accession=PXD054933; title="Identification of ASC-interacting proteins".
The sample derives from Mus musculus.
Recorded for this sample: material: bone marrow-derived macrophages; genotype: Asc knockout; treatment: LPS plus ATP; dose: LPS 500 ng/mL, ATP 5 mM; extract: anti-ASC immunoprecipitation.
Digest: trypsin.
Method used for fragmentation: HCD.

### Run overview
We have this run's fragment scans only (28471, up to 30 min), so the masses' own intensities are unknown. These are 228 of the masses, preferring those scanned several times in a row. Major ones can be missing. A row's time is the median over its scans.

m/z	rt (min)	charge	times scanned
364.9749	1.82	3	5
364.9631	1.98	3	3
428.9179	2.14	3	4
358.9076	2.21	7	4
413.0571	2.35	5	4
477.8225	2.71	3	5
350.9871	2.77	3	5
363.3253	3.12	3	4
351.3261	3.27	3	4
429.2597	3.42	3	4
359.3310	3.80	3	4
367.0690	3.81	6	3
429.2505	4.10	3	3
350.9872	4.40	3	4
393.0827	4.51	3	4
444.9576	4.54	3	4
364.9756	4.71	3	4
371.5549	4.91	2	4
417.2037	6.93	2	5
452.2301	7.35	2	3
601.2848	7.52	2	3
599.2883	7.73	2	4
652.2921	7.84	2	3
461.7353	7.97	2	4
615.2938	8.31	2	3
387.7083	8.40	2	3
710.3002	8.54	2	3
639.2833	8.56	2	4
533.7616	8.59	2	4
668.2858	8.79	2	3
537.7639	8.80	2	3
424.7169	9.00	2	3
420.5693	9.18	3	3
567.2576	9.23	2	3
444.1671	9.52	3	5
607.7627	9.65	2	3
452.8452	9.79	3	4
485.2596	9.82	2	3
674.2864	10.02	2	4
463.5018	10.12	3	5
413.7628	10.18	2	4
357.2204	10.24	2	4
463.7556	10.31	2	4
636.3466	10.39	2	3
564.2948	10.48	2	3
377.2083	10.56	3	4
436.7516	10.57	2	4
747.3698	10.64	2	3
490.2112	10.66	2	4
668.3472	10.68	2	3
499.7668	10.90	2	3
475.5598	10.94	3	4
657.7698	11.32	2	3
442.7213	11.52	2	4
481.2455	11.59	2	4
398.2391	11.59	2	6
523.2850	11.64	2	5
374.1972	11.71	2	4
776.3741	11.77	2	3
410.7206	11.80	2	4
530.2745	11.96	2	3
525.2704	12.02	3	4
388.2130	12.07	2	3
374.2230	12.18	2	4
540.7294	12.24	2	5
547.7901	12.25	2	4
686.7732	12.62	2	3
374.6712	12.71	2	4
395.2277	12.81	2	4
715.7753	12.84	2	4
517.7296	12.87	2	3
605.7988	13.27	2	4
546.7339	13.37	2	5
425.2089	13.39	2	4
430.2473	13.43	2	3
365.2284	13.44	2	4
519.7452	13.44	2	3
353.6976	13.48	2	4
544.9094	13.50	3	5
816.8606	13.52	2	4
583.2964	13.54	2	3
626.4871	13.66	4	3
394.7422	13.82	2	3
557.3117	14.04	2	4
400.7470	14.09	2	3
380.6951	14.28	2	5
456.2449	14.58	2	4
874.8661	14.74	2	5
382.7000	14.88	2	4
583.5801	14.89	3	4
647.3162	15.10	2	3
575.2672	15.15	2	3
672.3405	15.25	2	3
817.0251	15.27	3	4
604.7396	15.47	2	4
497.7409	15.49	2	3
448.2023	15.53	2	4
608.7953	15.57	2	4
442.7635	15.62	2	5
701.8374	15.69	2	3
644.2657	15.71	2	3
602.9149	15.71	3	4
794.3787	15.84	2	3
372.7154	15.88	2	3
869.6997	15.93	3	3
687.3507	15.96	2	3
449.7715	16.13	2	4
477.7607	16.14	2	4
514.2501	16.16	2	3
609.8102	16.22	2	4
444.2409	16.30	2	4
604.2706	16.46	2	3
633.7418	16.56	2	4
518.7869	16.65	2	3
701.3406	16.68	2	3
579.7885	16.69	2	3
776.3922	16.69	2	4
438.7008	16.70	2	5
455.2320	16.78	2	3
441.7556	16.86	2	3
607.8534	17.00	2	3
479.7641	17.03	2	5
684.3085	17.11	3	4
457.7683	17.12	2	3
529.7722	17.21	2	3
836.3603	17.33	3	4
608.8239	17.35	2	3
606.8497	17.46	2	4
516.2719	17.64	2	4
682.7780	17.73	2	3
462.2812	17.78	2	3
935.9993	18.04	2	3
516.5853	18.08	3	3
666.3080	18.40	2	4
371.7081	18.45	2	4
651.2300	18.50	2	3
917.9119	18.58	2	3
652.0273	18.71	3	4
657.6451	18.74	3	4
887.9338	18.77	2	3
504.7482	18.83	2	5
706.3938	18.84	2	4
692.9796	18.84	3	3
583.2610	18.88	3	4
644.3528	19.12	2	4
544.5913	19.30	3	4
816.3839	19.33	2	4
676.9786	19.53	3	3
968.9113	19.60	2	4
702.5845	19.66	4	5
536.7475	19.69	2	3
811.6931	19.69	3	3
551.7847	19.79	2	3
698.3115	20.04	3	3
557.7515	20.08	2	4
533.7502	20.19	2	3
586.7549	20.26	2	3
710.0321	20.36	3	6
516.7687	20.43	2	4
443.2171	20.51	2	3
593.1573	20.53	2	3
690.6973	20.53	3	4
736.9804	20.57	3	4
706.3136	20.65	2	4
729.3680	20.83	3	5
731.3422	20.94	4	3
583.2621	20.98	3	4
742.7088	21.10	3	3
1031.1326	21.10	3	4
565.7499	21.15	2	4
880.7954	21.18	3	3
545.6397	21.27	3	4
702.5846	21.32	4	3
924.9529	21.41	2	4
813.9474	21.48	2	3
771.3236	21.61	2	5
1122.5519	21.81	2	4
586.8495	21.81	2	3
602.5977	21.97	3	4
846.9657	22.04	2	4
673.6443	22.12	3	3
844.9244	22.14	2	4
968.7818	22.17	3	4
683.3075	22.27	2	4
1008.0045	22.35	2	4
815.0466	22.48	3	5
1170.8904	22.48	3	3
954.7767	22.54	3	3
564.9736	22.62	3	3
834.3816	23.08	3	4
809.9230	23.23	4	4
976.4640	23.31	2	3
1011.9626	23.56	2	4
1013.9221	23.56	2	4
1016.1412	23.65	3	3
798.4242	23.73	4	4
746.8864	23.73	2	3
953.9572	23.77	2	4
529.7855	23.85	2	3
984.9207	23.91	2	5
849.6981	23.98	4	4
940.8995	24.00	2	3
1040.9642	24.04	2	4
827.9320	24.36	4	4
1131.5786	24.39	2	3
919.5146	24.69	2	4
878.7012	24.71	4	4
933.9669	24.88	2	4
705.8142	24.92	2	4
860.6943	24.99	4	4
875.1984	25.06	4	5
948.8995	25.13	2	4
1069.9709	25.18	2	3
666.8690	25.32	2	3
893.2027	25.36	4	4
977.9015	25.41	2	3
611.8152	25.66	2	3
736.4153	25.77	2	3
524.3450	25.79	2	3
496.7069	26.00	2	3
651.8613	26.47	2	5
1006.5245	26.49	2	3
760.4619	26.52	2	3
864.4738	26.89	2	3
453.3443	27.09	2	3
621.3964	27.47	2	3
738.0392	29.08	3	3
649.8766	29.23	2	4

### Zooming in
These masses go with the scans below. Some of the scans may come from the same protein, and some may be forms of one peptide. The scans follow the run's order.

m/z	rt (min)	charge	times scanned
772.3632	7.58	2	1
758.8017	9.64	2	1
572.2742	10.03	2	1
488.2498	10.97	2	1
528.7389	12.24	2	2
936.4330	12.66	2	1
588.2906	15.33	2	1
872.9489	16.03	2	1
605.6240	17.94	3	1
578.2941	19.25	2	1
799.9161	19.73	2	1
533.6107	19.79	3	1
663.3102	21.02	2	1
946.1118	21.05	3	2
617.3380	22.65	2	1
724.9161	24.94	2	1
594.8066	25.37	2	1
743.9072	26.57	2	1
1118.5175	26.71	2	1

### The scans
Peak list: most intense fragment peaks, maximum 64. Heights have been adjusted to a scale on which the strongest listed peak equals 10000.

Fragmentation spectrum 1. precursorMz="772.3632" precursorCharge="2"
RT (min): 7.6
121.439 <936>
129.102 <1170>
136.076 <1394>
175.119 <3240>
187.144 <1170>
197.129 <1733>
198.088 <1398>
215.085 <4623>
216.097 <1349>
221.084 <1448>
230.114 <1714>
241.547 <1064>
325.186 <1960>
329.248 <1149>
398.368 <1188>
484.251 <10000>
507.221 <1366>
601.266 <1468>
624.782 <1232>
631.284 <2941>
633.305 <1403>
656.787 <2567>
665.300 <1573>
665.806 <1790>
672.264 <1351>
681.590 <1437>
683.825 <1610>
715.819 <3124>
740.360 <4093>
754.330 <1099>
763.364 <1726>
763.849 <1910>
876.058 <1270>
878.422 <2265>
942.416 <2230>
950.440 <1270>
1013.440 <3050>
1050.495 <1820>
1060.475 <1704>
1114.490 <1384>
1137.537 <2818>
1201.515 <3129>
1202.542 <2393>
Candidate: ITQSTASSHM(ox)PPDR, high
Source protein: 2'-5'-oligoadenylate synthase 3 (Oas3, Q8VI93)
Matched peaks: 175.119 -> y1; 187.144 -> a2; 197.129 -> b2-18; 198.088 -> int(QS-18); 216.097 -> int(QS); 230.114 -> int(TQ); 325.186 -> b3-18; 484.251 -> y4; 507.221 -> y9^2; 601.266 -> y11^2; 631.284 -> y5; 656.787 -> y12-17^2; 665.300 -> y12^2; 665.806 -> y12^2 13C; 715.819 -> y13^2; 740.360 -> prec-64^2; 763.364 -> prec-18^2; 763.849 -> prec-17^2; 942.416 -> y8; 1013.440 -> y9; 1050.495 -> y10-64; 1060.475 -> b10; 1114.490 -> y10; 1201.515 -> y11

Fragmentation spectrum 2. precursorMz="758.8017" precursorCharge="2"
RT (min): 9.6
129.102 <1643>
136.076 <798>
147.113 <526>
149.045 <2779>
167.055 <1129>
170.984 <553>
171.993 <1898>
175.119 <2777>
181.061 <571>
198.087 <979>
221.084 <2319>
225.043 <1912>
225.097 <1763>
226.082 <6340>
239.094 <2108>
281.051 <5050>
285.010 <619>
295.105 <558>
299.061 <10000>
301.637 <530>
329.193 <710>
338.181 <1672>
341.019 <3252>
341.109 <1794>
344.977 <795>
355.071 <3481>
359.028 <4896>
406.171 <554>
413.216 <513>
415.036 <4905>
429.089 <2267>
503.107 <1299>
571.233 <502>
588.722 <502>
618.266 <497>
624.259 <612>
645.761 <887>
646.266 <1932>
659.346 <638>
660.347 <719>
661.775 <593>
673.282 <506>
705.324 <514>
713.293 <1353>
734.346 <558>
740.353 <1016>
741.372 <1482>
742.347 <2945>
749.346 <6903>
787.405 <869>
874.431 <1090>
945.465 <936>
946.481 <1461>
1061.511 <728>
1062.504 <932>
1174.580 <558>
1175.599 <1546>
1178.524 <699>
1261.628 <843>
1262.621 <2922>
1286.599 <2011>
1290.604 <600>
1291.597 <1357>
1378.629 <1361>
Candidate: not identified

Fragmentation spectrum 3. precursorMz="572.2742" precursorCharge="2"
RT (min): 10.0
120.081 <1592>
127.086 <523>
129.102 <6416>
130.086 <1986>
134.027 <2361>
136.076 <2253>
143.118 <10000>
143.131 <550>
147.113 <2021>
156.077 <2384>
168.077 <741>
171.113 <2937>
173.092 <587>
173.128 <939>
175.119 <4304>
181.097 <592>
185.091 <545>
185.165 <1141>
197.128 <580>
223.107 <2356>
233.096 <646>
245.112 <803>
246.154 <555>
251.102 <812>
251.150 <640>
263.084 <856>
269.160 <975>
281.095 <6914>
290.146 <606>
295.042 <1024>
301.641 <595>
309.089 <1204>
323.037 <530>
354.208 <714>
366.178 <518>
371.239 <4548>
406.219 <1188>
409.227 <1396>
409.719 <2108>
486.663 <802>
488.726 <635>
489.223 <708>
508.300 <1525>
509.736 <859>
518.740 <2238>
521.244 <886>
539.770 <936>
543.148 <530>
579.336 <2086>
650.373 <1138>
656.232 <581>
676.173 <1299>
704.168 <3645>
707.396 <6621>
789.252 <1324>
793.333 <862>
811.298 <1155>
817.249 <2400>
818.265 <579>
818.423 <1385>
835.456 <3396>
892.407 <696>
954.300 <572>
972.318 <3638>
Candidate: C[+58.0055]FQGAAHPVR, fairly high
Source protein: 2'-5'-oligoadenylate synthase 1A (Oas1a, P11928) (or a close relative)
Matched peaks: 120.081 -> imm. F; 134.027 -> a1; 175.119 -> y1; 281.095 -> a2; 309.089 -> b2; 371.239 -> y3; 409.719 -> y8-17^2; 508.300 -> y4; 579.336 -> y5; 650.373 -> y6; 707.396 -> y7; 818.423 -> y8-17; 835.456 -> y8

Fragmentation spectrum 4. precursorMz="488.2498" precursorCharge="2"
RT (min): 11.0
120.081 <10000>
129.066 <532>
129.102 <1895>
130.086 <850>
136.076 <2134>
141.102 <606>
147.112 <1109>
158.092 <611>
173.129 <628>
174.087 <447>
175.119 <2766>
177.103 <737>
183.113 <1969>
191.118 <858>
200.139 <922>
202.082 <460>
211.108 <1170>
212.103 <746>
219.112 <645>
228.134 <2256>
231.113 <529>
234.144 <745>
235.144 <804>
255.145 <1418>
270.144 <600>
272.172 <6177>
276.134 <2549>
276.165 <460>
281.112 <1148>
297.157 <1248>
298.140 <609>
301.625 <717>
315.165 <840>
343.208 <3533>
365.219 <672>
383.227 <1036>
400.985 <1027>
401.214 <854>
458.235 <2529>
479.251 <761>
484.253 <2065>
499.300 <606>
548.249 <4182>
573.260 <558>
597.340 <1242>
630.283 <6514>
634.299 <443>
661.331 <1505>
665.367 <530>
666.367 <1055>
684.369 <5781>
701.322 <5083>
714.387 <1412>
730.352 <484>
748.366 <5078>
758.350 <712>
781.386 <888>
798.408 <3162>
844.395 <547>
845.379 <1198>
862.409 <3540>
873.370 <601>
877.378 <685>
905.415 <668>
Candidate: INSIM(ox)EPR, high
Source protein: Unconventional myosin-Ig (Myo1g, Q5SUA5)
Matched peaks: 158.092 -> y1-17; 175.119 -> y1; 200.139 -> a2; 211.108 -> b2-17; 228.134 -> b2; 255.145 -> y2-17; 272.172 -> y2; 297.157 -> b3-18; 298.140 -> b3-17; 315.165 -> b3; 401.214 -> y3; 484.253 -> y4-64; 548.249 -> y4; 661.331 -> y5; 684.369 -> y6-64; 730.352 -> y6-18; 748.366 -> y6; 798.408 -> y7-64; 844.395 -> y7-18; 845.379 -> y7-17; 862.409 -> y7

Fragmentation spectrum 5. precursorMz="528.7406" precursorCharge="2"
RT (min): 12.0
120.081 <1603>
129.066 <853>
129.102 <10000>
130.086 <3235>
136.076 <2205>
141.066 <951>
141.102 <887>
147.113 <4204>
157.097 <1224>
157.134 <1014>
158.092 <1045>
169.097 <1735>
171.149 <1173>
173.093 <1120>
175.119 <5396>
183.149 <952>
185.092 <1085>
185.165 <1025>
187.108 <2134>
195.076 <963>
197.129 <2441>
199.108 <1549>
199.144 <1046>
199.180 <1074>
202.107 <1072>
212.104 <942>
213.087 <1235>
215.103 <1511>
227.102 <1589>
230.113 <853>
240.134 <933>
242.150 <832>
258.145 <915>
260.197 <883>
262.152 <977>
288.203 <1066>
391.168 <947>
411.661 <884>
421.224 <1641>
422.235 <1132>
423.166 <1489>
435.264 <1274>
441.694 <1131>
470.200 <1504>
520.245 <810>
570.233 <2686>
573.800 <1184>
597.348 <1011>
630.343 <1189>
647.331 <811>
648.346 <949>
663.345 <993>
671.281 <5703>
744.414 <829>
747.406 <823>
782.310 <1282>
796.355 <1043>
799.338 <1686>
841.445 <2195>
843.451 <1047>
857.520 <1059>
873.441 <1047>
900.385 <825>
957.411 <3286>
Candidate: VGTQTFC[+58.0055]SR, fairly high
Source protein: Extended synaptotagmin-1 (Esyt1, Q3U7R1)
Matched peaks: 120.081 -> imm. F; 129.102 -> a2; 157.097 -> b2; 158.092 -> y1-17; 175.119 -> y1; 212.104 -> int(TQ-18); 230.113 -> int(TQ); 240.134 -> b3-18; 258.145 -> b3; 262.152 -> y2; 391.168 -> y6-18^2; 423.166 -> y3; 441.694 -> y7-18^2; 470.200 -> y8-18^2; 570.233 -> y4; 671.281 -> y5; 782.310 -> y6-17; 799.338 -> y6; 900.385 -> y7; 957.411 -> y8

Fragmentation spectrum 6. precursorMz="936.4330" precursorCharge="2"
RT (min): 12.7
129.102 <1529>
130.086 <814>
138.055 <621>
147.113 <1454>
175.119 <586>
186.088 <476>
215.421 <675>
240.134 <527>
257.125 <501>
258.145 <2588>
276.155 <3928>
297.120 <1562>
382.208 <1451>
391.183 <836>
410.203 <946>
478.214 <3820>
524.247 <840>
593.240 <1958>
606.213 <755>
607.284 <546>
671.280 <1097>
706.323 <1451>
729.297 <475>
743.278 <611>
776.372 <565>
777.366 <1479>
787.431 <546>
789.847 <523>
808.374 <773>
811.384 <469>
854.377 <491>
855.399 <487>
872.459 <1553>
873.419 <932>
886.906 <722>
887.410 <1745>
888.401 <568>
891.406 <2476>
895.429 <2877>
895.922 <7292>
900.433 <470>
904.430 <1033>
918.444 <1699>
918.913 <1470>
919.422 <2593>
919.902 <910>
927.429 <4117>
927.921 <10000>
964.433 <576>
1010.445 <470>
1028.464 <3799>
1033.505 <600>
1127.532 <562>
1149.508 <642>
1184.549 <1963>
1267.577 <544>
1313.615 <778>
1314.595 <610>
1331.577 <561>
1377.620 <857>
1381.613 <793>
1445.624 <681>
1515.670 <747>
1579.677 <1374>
Candidate: QGAGLNM(ox)GVHNALDSDEK, high
Source protein: Unconventional myosin-Ig (Myo1g, Q5SUA5)
Matched peaks: 129.102 -> y1-18; 130.086 -> y1-17; 147.113 -> y1; 186.088 -> b2; 257.125 -> b3; 258.145 -> y2-18; 276.155 -> y2; 297.120 -> b4-17; 391.183 -> y3; 410.203 -> b5-17; 478.214 -> y4; 524.247 -> b6-17; 593.240 -> y5; 671.280 -> b7-17; 706.323 -> y6; 776.372 -> y15-64^2; 777.366 -> y7; 789.847 -> b16-18^2; 808.374 -> y15^2; 854.377 -> b17-18^2; 891.406 -> y8; 904.430 -> prec-64^2; 927.429 -> prec-18^2; 927.921 -> prec-17^2; 964.433 -> b10-17; 1010.445 -> y9-18; 1028.464 -> y9; 1127.532 -> y10; 1149.508 -> b12-17; 1184.549 -> y11; 1331.577 -> y12; 1377.620 -> b14-17; 1445.624 -> y13; 1579.677 -> b16-17

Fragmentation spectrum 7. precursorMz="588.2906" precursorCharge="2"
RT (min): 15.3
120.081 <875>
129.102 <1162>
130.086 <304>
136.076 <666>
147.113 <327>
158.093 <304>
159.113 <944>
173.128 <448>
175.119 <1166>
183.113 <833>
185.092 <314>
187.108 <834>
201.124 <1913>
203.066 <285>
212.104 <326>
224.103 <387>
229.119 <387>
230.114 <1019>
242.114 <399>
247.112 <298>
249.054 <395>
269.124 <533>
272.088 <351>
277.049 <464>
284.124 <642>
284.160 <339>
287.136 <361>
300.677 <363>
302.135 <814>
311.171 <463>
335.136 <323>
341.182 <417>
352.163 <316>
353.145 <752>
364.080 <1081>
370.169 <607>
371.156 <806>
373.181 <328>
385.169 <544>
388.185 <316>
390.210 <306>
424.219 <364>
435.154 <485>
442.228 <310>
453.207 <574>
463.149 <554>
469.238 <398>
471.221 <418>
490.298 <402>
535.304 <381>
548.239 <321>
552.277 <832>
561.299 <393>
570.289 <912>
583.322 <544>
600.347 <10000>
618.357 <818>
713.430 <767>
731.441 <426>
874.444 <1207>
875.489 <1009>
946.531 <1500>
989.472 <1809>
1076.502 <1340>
Candidate: VSDC[+58.0055]IPLSQR, fairly high
Source protein: Unconventional myosin-Ig (Myo1g, Q5SUA5)
Matched peaks: 158.093 -> y1-17; 159.113 -> a2; 173.128 -> int(LS-28); 175.119 -> y1; 183.113 -> int(LS-18); 187.108 -> b2; 201.124 -> int(LS); 203.066 -> int(SD); 249.054 -> int(DC[+58.0055]-28); 277.049 -> int(DC[+58.0055]); 284.124 -> b3-18; 300.677 -> y5^2; 302.135 -> b3; 364.080 -> int(SDC[+58.0055]); 373.181 -> y3-17; 390.210 -> y3; 435.154 -> a4; 463.149 -> b4; 583.322 -> y5-17; 600.347 -> y5; 713.430 -> y6; 874.444 -> y7; 989.472 -> y8; 1076.502 -> y9

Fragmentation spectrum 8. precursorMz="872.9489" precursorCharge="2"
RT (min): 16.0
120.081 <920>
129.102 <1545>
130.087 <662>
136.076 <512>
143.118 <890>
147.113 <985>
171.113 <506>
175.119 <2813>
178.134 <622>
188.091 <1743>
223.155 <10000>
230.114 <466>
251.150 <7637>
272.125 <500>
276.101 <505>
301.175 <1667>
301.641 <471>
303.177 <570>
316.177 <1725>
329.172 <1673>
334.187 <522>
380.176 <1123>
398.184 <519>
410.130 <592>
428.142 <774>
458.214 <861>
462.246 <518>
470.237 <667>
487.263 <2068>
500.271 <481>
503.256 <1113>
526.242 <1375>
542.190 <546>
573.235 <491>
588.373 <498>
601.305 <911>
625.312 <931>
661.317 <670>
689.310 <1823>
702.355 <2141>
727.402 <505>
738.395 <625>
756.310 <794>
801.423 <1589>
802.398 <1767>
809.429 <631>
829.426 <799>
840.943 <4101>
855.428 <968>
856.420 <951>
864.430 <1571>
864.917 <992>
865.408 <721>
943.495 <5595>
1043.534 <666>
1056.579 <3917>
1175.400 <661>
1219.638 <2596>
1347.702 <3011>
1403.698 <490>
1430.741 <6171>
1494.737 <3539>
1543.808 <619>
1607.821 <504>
Candidate: HIM(ox)QYIAAVTNPSQR, high
Source protein: Unconventional myosin-Ig (Myo1g, Q5SUA5)
Matched peaks: 136.076 -> imm. Y; 143.118 -> int(AV-28); 171.113 -> int(AV); 175.119 -> y1; 223.155 -> a2; 251.150 -> b2; 276.101 -> int(M(ox)Q); 303.177 -> y2; 334.187 -> b3-64; 380.176 -> b3-18; 398.184 -> b3; 462.246 -> b4-64; 470.237 -> y4-17; 487.263 -> y4; 526.242 -> b4; 601.305 -> y5; 625.312 -> b5-64; 661.317 -> a5; 689.310 -> b5; 702.355 -> y6; 738.395 -> b6-64; 801.423 -> y7; 802.398 -> b6; 809.429 -> b7-64; 840.943 -> prec-64^2; 864.430 -> prec-17^2; 943.495 -> y9; 1043.534 -> b9; 1056.579 -> y10; 1219.638 -> y11; 1347.702 -> y12; 1430.741 -> y13-64; 1494.737 -> y13; 1607.821 -> y14

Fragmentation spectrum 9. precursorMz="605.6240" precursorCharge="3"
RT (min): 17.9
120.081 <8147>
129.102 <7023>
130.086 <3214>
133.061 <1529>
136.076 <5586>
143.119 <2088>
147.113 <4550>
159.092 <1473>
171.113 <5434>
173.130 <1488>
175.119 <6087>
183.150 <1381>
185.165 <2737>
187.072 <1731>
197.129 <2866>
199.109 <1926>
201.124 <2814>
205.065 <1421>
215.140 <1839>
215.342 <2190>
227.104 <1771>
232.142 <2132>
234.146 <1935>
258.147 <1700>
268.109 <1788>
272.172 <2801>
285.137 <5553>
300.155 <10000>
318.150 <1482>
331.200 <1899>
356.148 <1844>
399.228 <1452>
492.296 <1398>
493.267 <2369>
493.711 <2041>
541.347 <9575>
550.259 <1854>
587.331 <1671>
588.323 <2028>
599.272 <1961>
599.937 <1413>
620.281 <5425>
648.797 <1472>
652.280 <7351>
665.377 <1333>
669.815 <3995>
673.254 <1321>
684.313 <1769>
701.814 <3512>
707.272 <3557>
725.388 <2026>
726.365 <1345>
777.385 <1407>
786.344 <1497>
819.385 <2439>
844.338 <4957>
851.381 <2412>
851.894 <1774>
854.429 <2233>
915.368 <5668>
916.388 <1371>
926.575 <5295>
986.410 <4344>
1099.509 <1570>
Candidate: IGELVGM[+15.9949]LAAHC[+58.0055]QGEGR, fairly high
Source protein: Unconventional myosin-Ig (Myo1g, Q5SUA5)
Matched peaks: 143.119 -> a2; 171.113 -> b2; 175.119 -> y1; 232.142 -> y2; 300.155 -> b3; 318.150 -> int(GM[+15.9949]L); 493.711 -> y9^2; 550.259 -> y10^2; 620.281 -> y12-64^2; 652.280 -> y12^2; 669.815 -> y13-64^2; 701.814 -> y13^2; 707.272 -> y6; 819.385 -> y16-64^2; 844.338 -> y7; 851.381 -> y16^2; 915.368 -> y8; 986.410 -> y9; 1099.509 -> y10

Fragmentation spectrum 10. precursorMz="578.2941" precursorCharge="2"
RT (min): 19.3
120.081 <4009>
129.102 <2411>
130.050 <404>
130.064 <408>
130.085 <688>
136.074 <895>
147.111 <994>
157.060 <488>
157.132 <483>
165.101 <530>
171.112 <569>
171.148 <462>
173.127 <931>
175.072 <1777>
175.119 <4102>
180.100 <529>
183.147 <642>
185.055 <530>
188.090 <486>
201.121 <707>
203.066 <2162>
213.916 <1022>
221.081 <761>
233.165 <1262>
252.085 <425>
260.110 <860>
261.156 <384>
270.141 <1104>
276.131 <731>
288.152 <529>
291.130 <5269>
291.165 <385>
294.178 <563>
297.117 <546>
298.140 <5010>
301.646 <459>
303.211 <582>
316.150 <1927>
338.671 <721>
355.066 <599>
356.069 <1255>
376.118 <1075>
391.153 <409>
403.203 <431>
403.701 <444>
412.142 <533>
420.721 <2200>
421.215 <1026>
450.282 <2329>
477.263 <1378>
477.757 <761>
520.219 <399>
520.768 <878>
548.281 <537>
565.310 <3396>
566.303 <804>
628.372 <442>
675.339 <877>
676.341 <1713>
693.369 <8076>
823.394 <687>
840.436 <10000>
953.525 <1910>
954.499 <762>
Candidate: DSLFQDFKR, high
Source protein: Unconventional myosin-Ig (Myo1g, Q5SUA5)
Matched peaks: 120.081 -> imm. F; 173.127 -> int(SL-28); 175.072 -> a2; 175.119 -> y1; 185.055 -> b2-18; 201.121 -> int(SL); 203.066 -> b2; 288.152 -> a3; 298.140 -> b3-18; 303.211 -> y2; 316.150 -> b3; 338.671 -> y5-17^2; 420.721 -> y6^2; 450.282 -> y3; 477.263 -> y7^2; 548.281 -> y4-17; 565.310 -> y4; 676.341 -> y5-17; 693.369 -> y5; 840.436 -> y6; 953.525 -> y7

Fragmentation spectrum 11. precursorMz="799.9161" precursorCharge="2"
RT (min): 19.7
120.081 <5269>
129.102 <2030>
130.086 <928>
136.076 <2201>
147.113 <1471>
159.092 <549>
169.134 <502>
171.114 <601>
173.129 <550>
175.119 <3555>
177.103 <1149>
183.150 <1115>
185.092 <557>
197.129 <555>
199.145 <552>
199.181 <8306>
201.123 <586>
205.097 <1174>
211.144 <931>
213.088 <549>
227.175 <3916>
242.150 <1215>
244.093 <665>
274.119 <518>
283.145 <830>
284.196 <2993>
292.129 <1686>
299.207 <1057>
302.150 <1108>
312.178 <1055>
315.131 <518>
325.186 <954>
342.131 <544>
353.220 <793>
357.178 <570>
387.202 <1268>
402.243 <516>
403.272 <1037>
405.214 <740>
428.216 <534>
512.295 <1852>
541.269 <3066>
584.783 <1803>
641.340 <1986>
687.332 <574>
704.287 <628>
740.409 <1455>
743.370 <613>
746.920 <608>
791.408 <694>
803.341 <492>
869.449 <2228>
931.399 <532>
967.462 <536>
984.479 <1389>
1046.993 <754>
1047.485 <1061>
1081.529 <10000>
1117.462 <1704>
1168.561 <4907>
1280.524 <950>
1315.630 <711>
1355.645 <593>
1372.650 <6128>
Candidate: IIGFSPDEVESIHR, high
Source protein: Unconventional myosin-Ig (Myo1g, Q5SUA5)
Matched peaks: 120.081 -> imm. F; 171.114 -> int(IG); 173.129 -> int(SI-28); 175.119 -> y1; 177.103 -> int(GF-28); 185.092 -> int(SP); 199.181 -> a2; 201.123 -> int(SI); 205.097 -> int(GF); 213.088 -> int(PD); 227.175 -> b2; 274.119 -> int(GFS-18); 284.196 -> b3; 292.129 -> int(GFS); 312.178 -> y2; 342.131 -> int(PDE); 405.214 -> int(IGFS); 512.295 -> y4; 541.269 -> y9^2; 584.783 -> y10^2; 641.340 -> y5; 740.409 -> y6; 743.370 -> y13^2; 869.449 -> y7; 984.479 -> y8; 1081.529 -> y9; 1168.561 -> y10; 1315.630 -> y11; 1372.650 -> y12

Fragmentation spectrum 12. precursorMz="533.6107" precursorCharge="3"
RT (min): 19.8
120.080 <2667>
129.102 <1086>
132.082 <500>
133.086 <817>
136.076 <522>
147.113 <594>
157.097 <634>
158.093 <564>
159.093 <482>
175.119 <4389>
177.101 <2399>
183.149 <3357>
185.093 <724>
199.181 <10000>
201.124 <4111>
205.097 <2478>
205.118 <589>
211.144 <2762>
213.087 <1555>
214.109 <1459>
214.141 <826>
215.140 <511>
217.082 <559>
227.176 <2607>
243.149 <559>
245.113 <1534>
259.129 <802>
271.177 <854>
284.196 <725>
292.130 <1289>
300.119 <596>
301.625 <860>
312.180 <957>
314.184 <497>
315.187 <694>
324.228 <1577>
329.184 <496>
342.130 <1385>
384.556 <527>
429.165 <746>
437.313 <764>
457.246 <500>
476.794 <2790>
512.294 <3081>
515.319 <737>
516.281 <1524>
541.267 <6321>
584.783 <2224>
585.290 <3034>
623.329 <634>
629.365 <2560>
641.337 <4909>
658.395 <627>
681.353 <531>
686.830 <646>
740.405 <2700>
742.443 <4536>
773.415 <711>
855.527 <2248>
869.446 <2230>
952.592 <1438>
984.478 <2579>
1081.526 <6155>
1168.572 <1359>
Same neutral mass as scan 11, in a different charge state and at about the same time. Recurring here: that scan's y4, y5, y6, y7, y8, y9, y9^2 and y10^2.
Candidate: IIGFSPDEVESIHR, high
Source protein: Unconventional myosin-Ig (Myo1g, Q5SUA5)
Matched peaks: 120.080 -> imm. F; 157.097 -> int(SP-28); 158.093 -> y1-17; 175.119 -> y1; 177.101 -> int(GF-28); 185.093 -> int(SP); 199.181 -> a2; 201.124 -> int(SI); 205.097 -> int(GF); 213.087 -> int(PD); 217.082 -> int(ES); 227.176 -> b2; 284.196 -> b3; 292.130 -> int(GFS); 300.119 -> int(SPD); 312.180 -> y2; 342.130 -> int(PDE); 429.165 -> int(SPDE); 512.294 -> y4; 541.267 -> y9^2; 584.783 -> y10^2; 585.290 -> y10^2 13C; 623.329 -> y5-18; 641.337 -> y5; 686.830 -> y12^2; 740.405 -> y6; 869.446 -> y7; 984.478 -> y8; 1081.526 -> y9

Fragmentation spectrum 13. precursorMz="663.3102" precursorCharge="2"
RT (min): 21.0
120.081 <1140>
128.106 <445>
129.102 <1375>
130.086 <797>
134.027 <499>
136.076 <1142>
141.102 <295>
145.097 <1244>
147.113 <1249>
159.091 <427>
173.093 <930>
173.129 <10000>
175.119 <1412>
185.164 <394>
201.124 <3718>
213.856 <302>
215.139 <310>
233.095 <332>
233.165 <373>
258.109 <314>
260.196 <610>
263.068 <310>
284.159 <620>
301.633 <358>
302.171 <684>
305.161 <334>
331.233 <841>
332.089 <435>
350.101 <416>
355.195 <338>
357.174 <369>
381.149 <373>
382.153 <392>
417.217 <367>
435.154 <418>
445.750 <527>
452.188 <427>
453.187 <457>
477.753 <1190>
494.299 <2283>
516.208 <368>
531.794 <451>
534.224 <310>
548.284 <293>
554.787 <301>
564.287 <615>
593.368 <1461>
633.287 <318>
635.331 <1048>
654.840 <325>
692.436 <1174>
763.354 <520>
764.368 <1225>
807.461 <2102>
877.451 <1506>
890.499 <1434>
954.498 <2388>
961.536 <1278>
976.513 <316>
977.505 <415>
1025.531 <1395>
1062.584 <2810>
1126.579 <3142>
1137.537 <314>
Candidate: STC[+58.0055]VLEAFGNAR, fairly high
Source protein: Unconventional myosin-Ig (Myo1g, Q5SUA5)
Matched peaks: 120.081 -> imm. F; 175.119 -> y1; 332.089 -> b3-18; 350.101 -> b3; 417.217 -> y4; 564.287 -> y5; 635.331 -> y6; 764.368 -> y7; 877.451 -> y8; 976.513 -> y9; 1137.537 -> y10

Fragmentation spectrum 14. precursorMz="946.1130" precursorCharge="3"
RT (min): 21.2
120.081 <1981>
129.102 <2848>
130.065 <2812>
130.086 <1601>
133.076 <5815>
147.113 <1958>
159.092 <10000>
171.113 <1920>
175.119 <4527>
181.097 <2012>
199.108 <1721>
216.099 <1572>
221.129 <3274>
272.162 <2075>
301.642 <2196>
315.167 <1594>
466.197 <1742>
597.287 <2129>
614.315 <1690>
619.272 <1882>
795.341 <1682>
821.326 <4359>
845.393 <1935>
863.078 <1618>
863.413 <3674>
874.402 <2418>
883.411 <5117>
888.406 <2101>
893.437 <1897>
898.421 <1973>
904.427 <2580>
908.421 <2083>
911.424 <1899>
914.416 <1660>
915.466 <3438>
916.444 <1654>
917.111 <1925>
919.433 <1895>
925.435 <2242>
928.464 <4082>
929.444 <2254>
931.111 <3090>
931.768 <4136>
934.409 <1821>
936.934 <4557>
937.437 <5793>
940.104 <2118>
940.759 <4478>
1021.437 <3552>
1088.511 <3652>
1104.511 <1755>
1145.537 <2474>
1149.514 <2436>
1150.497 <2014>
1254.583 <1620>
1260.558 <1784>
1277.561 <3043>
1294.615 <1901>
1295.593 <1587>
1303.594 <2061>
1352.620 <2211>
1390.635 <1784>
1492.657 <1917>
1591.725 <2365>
Candidate: TFPTVN[+0.9840]PSTGEVIC[+58.0055]QVAEGNKEDVDK, very low; TFPTVNPSTGEVIC[+58.0055]QVAEGNKEDVDK via the M+1 peak, very low
A deamidated peptide is hard to tell from a heavier isotope of the unmodified one.
Source protein: Aldehyde dehydrogenase, mitochondrial (Aldh2, P47738), if the peptide is right
Matched peaks, assuming the first: 120.081 -> imm. F; 129.102 -> y1-18; 130.086 -> y1-17; 147.113 -> y1; 221.129 -> a2; 597.287 -> int(PTVN[+0.9840]PS); 845.393 -> b8; 904.427 -> y8; 908.421 -> y16-18^2; 936.934 -> y17-18^2; 937.437 -> y17-17^2; 940.104 -> prec-18^3; 1088.511 -> y20^2; 1104.511 -> y10; 1294.615 -> y24^2; 1492.657 -> y13

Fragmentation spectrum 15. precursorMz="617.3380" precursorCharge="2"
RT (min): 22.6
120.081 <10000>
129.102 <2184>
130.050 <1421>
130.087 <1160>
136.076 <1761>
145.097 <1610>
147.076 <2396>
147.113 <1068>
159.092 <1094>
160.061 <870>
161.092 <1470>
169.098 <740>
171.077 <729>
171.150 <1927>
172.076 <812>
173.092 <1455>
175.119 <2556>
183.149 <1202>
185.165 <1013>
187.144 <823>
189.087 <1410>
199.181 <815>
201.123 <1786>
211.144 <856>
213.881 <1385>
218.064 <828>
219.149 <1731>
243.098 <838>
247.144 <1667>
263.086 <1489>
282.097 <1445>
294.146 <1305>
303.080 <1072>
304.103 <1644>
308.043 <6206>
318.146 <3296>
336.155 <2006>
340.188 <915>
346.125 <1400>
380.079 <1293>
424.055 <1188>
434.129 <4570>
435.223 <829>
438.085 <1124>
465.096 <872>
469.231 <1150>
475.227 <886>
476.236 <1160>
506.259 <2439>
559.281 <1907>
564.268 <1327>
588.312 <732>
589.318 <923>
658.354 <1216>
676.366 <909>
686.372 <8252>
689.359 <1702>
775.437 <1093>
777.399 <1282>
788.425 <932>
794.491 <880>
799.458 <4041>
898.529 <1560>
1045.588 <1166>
Candidate: TSFVLPLEEAK, high
Source protein: S-adenosylmethionine-dependent nucleotide dehydratase RSAD2 (Rsad2, Q8CBB9)
Matched peaks: 120.081 -> imm. F; 129.102 -> y1-18; 130.087 -> y1-17; 147.113 -> y1; 161.092 -> a2; 171.077 -> b2-18; 189.087 -> b2; 201.123 -> y2-17; 318.146 -> b3-18; 336.155 -> b3; 340.188 -> int(PLE); 435.223 -> b4; 469.231 -> int(PLEE); 476.236 -> y4; 589.318 -> y5; 686.372 -> y6; 799.458 -> y7; 898.529 -> y8; 1045.588 -> y9

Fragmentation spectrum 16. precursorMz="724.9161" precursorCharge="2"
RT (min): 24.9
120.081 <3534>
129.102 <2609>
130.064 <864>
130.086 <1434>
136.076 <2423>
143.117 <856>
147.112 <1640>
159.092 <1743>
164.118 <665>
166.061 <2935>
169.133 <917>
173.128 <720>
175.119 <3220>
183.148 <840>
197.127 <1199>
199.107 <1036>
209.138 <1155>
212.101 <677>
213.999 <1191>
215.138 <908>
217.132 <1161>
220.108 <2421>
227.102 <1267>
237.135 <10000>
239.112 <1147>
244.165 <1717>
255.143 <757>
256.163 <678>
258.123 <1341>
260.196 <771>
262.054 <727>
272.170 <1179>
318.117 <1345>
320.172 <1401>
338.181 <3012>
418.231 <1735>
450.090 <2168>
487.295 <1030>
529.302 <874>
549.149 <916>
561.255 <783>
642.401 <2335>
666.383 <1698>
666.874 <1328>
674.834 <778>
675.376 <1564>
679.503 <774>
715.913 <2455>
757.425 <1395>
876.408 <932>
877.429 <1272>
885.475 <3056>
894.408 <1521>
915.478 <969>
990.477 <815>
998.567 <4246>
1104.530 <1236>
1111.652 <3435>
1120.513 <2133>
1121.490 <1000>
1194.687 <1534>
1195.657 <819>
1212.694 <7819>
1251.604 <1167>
Candidate: VHTILQDLGLSPR, high
Source protein: Hexokinase-3 (Hk3, Q3TRM8)
Matched peaks: 175.119 -> y1; 197.127 -> int(TI-18); 209.138 -> a2; 215.138 -> int(TI); 237.135 -> b2; 239.112 -> int(HT); 255.143 -> y2-17; 272.170 -> y2; 320.172 -> b3-18; 338.181 -> b3; 529.302 -> y5; 642.401 -> y6; 666.383 -> y12-18^2; 666.874 -> y12-17^2; 675.376 -> y12^2; 715.913 -> prec-18^2; 757.425 -> y7; 885.475 -> y8; 998.567 -> y9; 1111.652 -> y10; 1194.687 -> y11-18; 1195.657 -> y11-17; 1212.694 -> y11

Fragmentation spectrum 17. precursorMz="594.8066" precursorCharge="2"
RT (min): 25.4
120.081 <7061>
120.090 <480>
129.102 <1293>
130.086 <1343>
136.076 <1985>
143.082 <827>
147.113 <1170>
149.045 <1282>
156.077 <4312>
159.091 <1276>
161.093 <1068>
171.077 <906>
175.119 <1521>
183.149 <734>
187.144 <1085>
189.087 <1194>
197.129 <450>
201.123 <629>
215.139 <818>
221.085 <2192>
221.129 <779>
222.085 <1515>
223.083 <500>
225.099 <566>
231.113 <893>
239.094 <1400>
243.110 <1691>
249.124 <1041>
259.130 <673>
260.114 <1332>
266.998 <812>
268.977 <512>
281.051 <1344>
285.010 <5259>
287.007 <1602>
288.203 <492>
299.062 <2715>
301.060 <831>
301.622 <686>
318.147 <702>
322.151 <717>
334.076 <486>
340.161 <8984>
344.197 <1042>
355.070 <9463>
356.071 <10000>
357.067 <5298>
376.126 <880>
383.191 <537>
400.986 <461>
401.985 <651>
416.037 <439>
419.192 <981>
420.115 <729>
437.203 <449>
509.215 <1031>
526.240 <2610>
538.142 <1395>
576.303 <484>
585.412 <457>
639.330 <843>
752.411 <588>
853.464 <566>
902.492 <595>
Candidate: STFTLLWPSH, high
Source protein: Unconventional myosin-Ig (Myo1g, Q5SUA5)
Matched peaks: 120.081 -> imm. F; 156.077 -> y1; 159.091 -> imm. W; 161.093 -> a2; 171.077 -> b2-18; 189.087 -> b2; 225.099 -> y2-18; 243.110 -> y2; 318.147 -> b3-18; 322.151 -> y3-18; 340.161 -> y3; 419.192 -> b4-18; 437.203 -> b4; 526.240 -> y4; 639.330 -> y5; 752.411 -> y6; 853.464 -> y7

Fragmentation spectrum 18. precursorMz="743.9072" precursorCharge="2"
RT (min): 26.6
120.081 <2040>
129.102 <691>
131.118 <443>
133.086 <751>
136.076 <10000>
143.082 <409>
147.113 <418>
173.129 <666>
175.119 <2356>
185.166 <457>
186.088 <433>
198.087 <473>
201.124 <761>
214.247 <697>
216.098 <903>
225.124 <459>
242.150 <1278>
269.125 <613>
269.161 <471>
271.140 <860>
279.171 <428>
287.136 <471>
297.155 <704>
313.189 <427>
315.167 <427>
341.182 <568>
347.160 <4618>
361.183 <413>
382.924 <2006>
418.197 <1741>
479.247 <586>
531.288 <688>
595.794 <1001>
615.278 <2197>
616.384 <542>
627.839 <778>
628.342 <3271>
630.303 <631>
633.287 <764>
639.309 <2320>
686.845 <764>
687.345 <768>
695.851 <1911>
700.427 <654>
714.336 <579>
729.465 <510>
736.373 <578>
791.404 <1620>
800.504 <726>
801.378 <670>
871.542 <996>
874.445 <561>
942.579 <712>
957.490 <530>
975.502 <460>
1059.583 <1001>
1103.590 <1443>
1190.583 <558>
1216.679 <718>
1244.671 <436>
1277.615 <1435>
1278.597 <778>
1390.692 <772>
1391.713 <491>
Candidate: AAQLC[+58.0055]AAALAAVLSR, fairly high
Source protein: Hexokinase-3 (Hk3, Q3TRM8)
Matched peaks: 143.082 -> b2; 175.119 -> y1; 271.140 -> b3; 616.384 -> y6; 729.465 -> y7; 800.504 -> y8; 871.542 -> y9; 942.579 -> y10; 1103.590 -> y11; 1216.679 -> y12

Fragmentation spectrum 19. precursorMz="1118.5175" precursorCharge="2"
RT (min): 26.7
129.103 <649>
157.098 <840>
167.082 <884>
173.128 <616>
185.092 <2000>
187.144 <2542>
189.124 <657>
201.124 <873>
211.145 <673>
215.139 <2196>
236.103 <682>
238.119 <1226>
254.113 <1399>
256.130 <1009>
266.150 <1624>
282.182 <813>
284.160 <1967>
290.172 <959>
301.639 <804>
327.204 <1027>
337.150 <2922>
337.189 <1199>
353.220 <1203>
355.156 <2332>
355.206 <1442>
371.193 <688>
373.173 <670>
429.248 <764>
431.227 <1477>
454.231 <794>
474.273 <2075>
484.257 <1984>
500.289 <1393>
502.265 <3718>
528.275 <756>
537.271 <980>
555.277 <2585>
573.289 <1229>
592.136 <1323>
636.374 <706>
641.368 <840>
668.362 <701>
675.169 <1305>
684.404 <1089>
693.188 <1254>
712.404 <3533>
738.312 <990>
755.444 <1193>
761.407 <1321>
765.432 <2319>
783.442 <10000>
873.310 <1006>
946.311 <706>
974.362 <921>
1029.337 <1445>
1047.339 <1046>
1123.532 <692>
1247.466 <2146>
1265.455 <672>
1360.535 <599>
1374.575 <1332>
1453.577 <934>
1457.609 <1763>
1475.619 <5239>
Candidate: APSVFPLAPC[+58.0055]C[+58.0055]GDTPSSTVTLG, fairly high
Matched peaks: 189.124 -> y2; 238.119 -> b3-18; 256.130 -> b3; 266.150 -> int(PSV-18); 282.182 -> int(PLA); 284.160 -> int(PSV); 290.172 -> y3; 337.189 -> b4-18; 373.173 -> int(TPSS); 429.248 -> int(FPLA); 431.227 -> int(PSVF); 474.273 -> a5; 484.257 -> b5-18; 502.265 -> b5; 573.289 -> int(PSSTVT); 592.136 -> int(PC[+58.0055]C[+58.0055]GD); 641.368 -> int(PSVFPL); 684.404 -> a7; 693.188 -> int(PC[+58.0055]C[+58.0055]GDT); 712.404 -> b7; 755.444 -> a8; 761.407 -> y8; 765.432 -> b8-18; 783.442 -> b8; 1374.575 -> b13; 1453.577 -> y14; 1457.609 -> b14-18; 1475.619 -> b14

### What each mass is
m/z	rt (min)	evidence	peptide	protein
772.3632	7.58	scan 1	ITQSTASSHM(ox)PPDR	Oas3
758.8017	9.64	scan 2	no label	-
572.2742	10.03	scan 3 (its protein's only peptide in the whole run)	C[+58.0055]FQGAAHPVR	Oas1a (or a close relative) (rests on one peptide)
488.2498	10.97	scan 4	INSIM(ox)EPR	Myo1g
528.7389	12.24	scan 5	VGTQTFC[+58.0055]SR	Esyt1
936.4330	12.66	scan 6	QGAGLNM(ox)GVHNALDSDEK	Myo1g
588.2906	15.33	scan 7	VSDC[+58.0055]IPLSQR	Myo1g
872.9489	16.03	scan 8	HIM(ox)QYIAAVTNPSQR	Myo1g
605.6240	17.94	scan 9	IGELVGM[+15.9949]LAAHC[+58.0055]QGEGR	Myo1g
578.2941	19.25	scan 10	DSLFQDFKR	Myo1g
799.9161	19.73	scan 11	IIGFSPDEVESIHR	Myo1g
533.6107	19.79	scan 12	IIGFSPDEVESIHR	Myo1g
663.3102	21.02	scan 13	STC[+58.0055]VLEAFGNAR	Myo1g
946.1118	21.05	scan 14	TFPTVN[+0.9840]PSTGEVIC[+58.0055]QVAEGNKEDVDK (only a guess)	Aldh2, if the peptide is right
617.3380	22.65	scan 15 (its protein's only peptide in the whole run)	TSFVLPLEEAK	Rsad2 (rests on one peptide)
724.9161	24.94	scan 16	VHTILQDLGLSPR	Hk3
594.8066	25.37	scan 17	STFTLLWPSH	Myo1g
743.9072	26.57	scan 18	AAQLC[+58.0055]AAALAAVLSR	Hk3
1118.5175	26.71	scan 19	APSVFPLAPC[+58.0055]C[+58.0055]GDTPSSTVTLG	-

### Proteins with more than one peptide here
- Scans 4, 6, 7, 8, 9, 10, 11, 12, 13 and 17: 9 peptides of Unconventional myosin-Ig (Myo1g, Q5SUA5). These scans cover residues 120-134, 147-158, 239-256, 267-280, 377-384, 543-551, 960-976, 982-991 and 1015-1024 of its 1024 residues.
- Scans 16 and 18: 2 peptides of Hexokinase-3 (Hk3, Q3TRM8). These scans cover residues 363-375 and 393-407 of its 922 residues.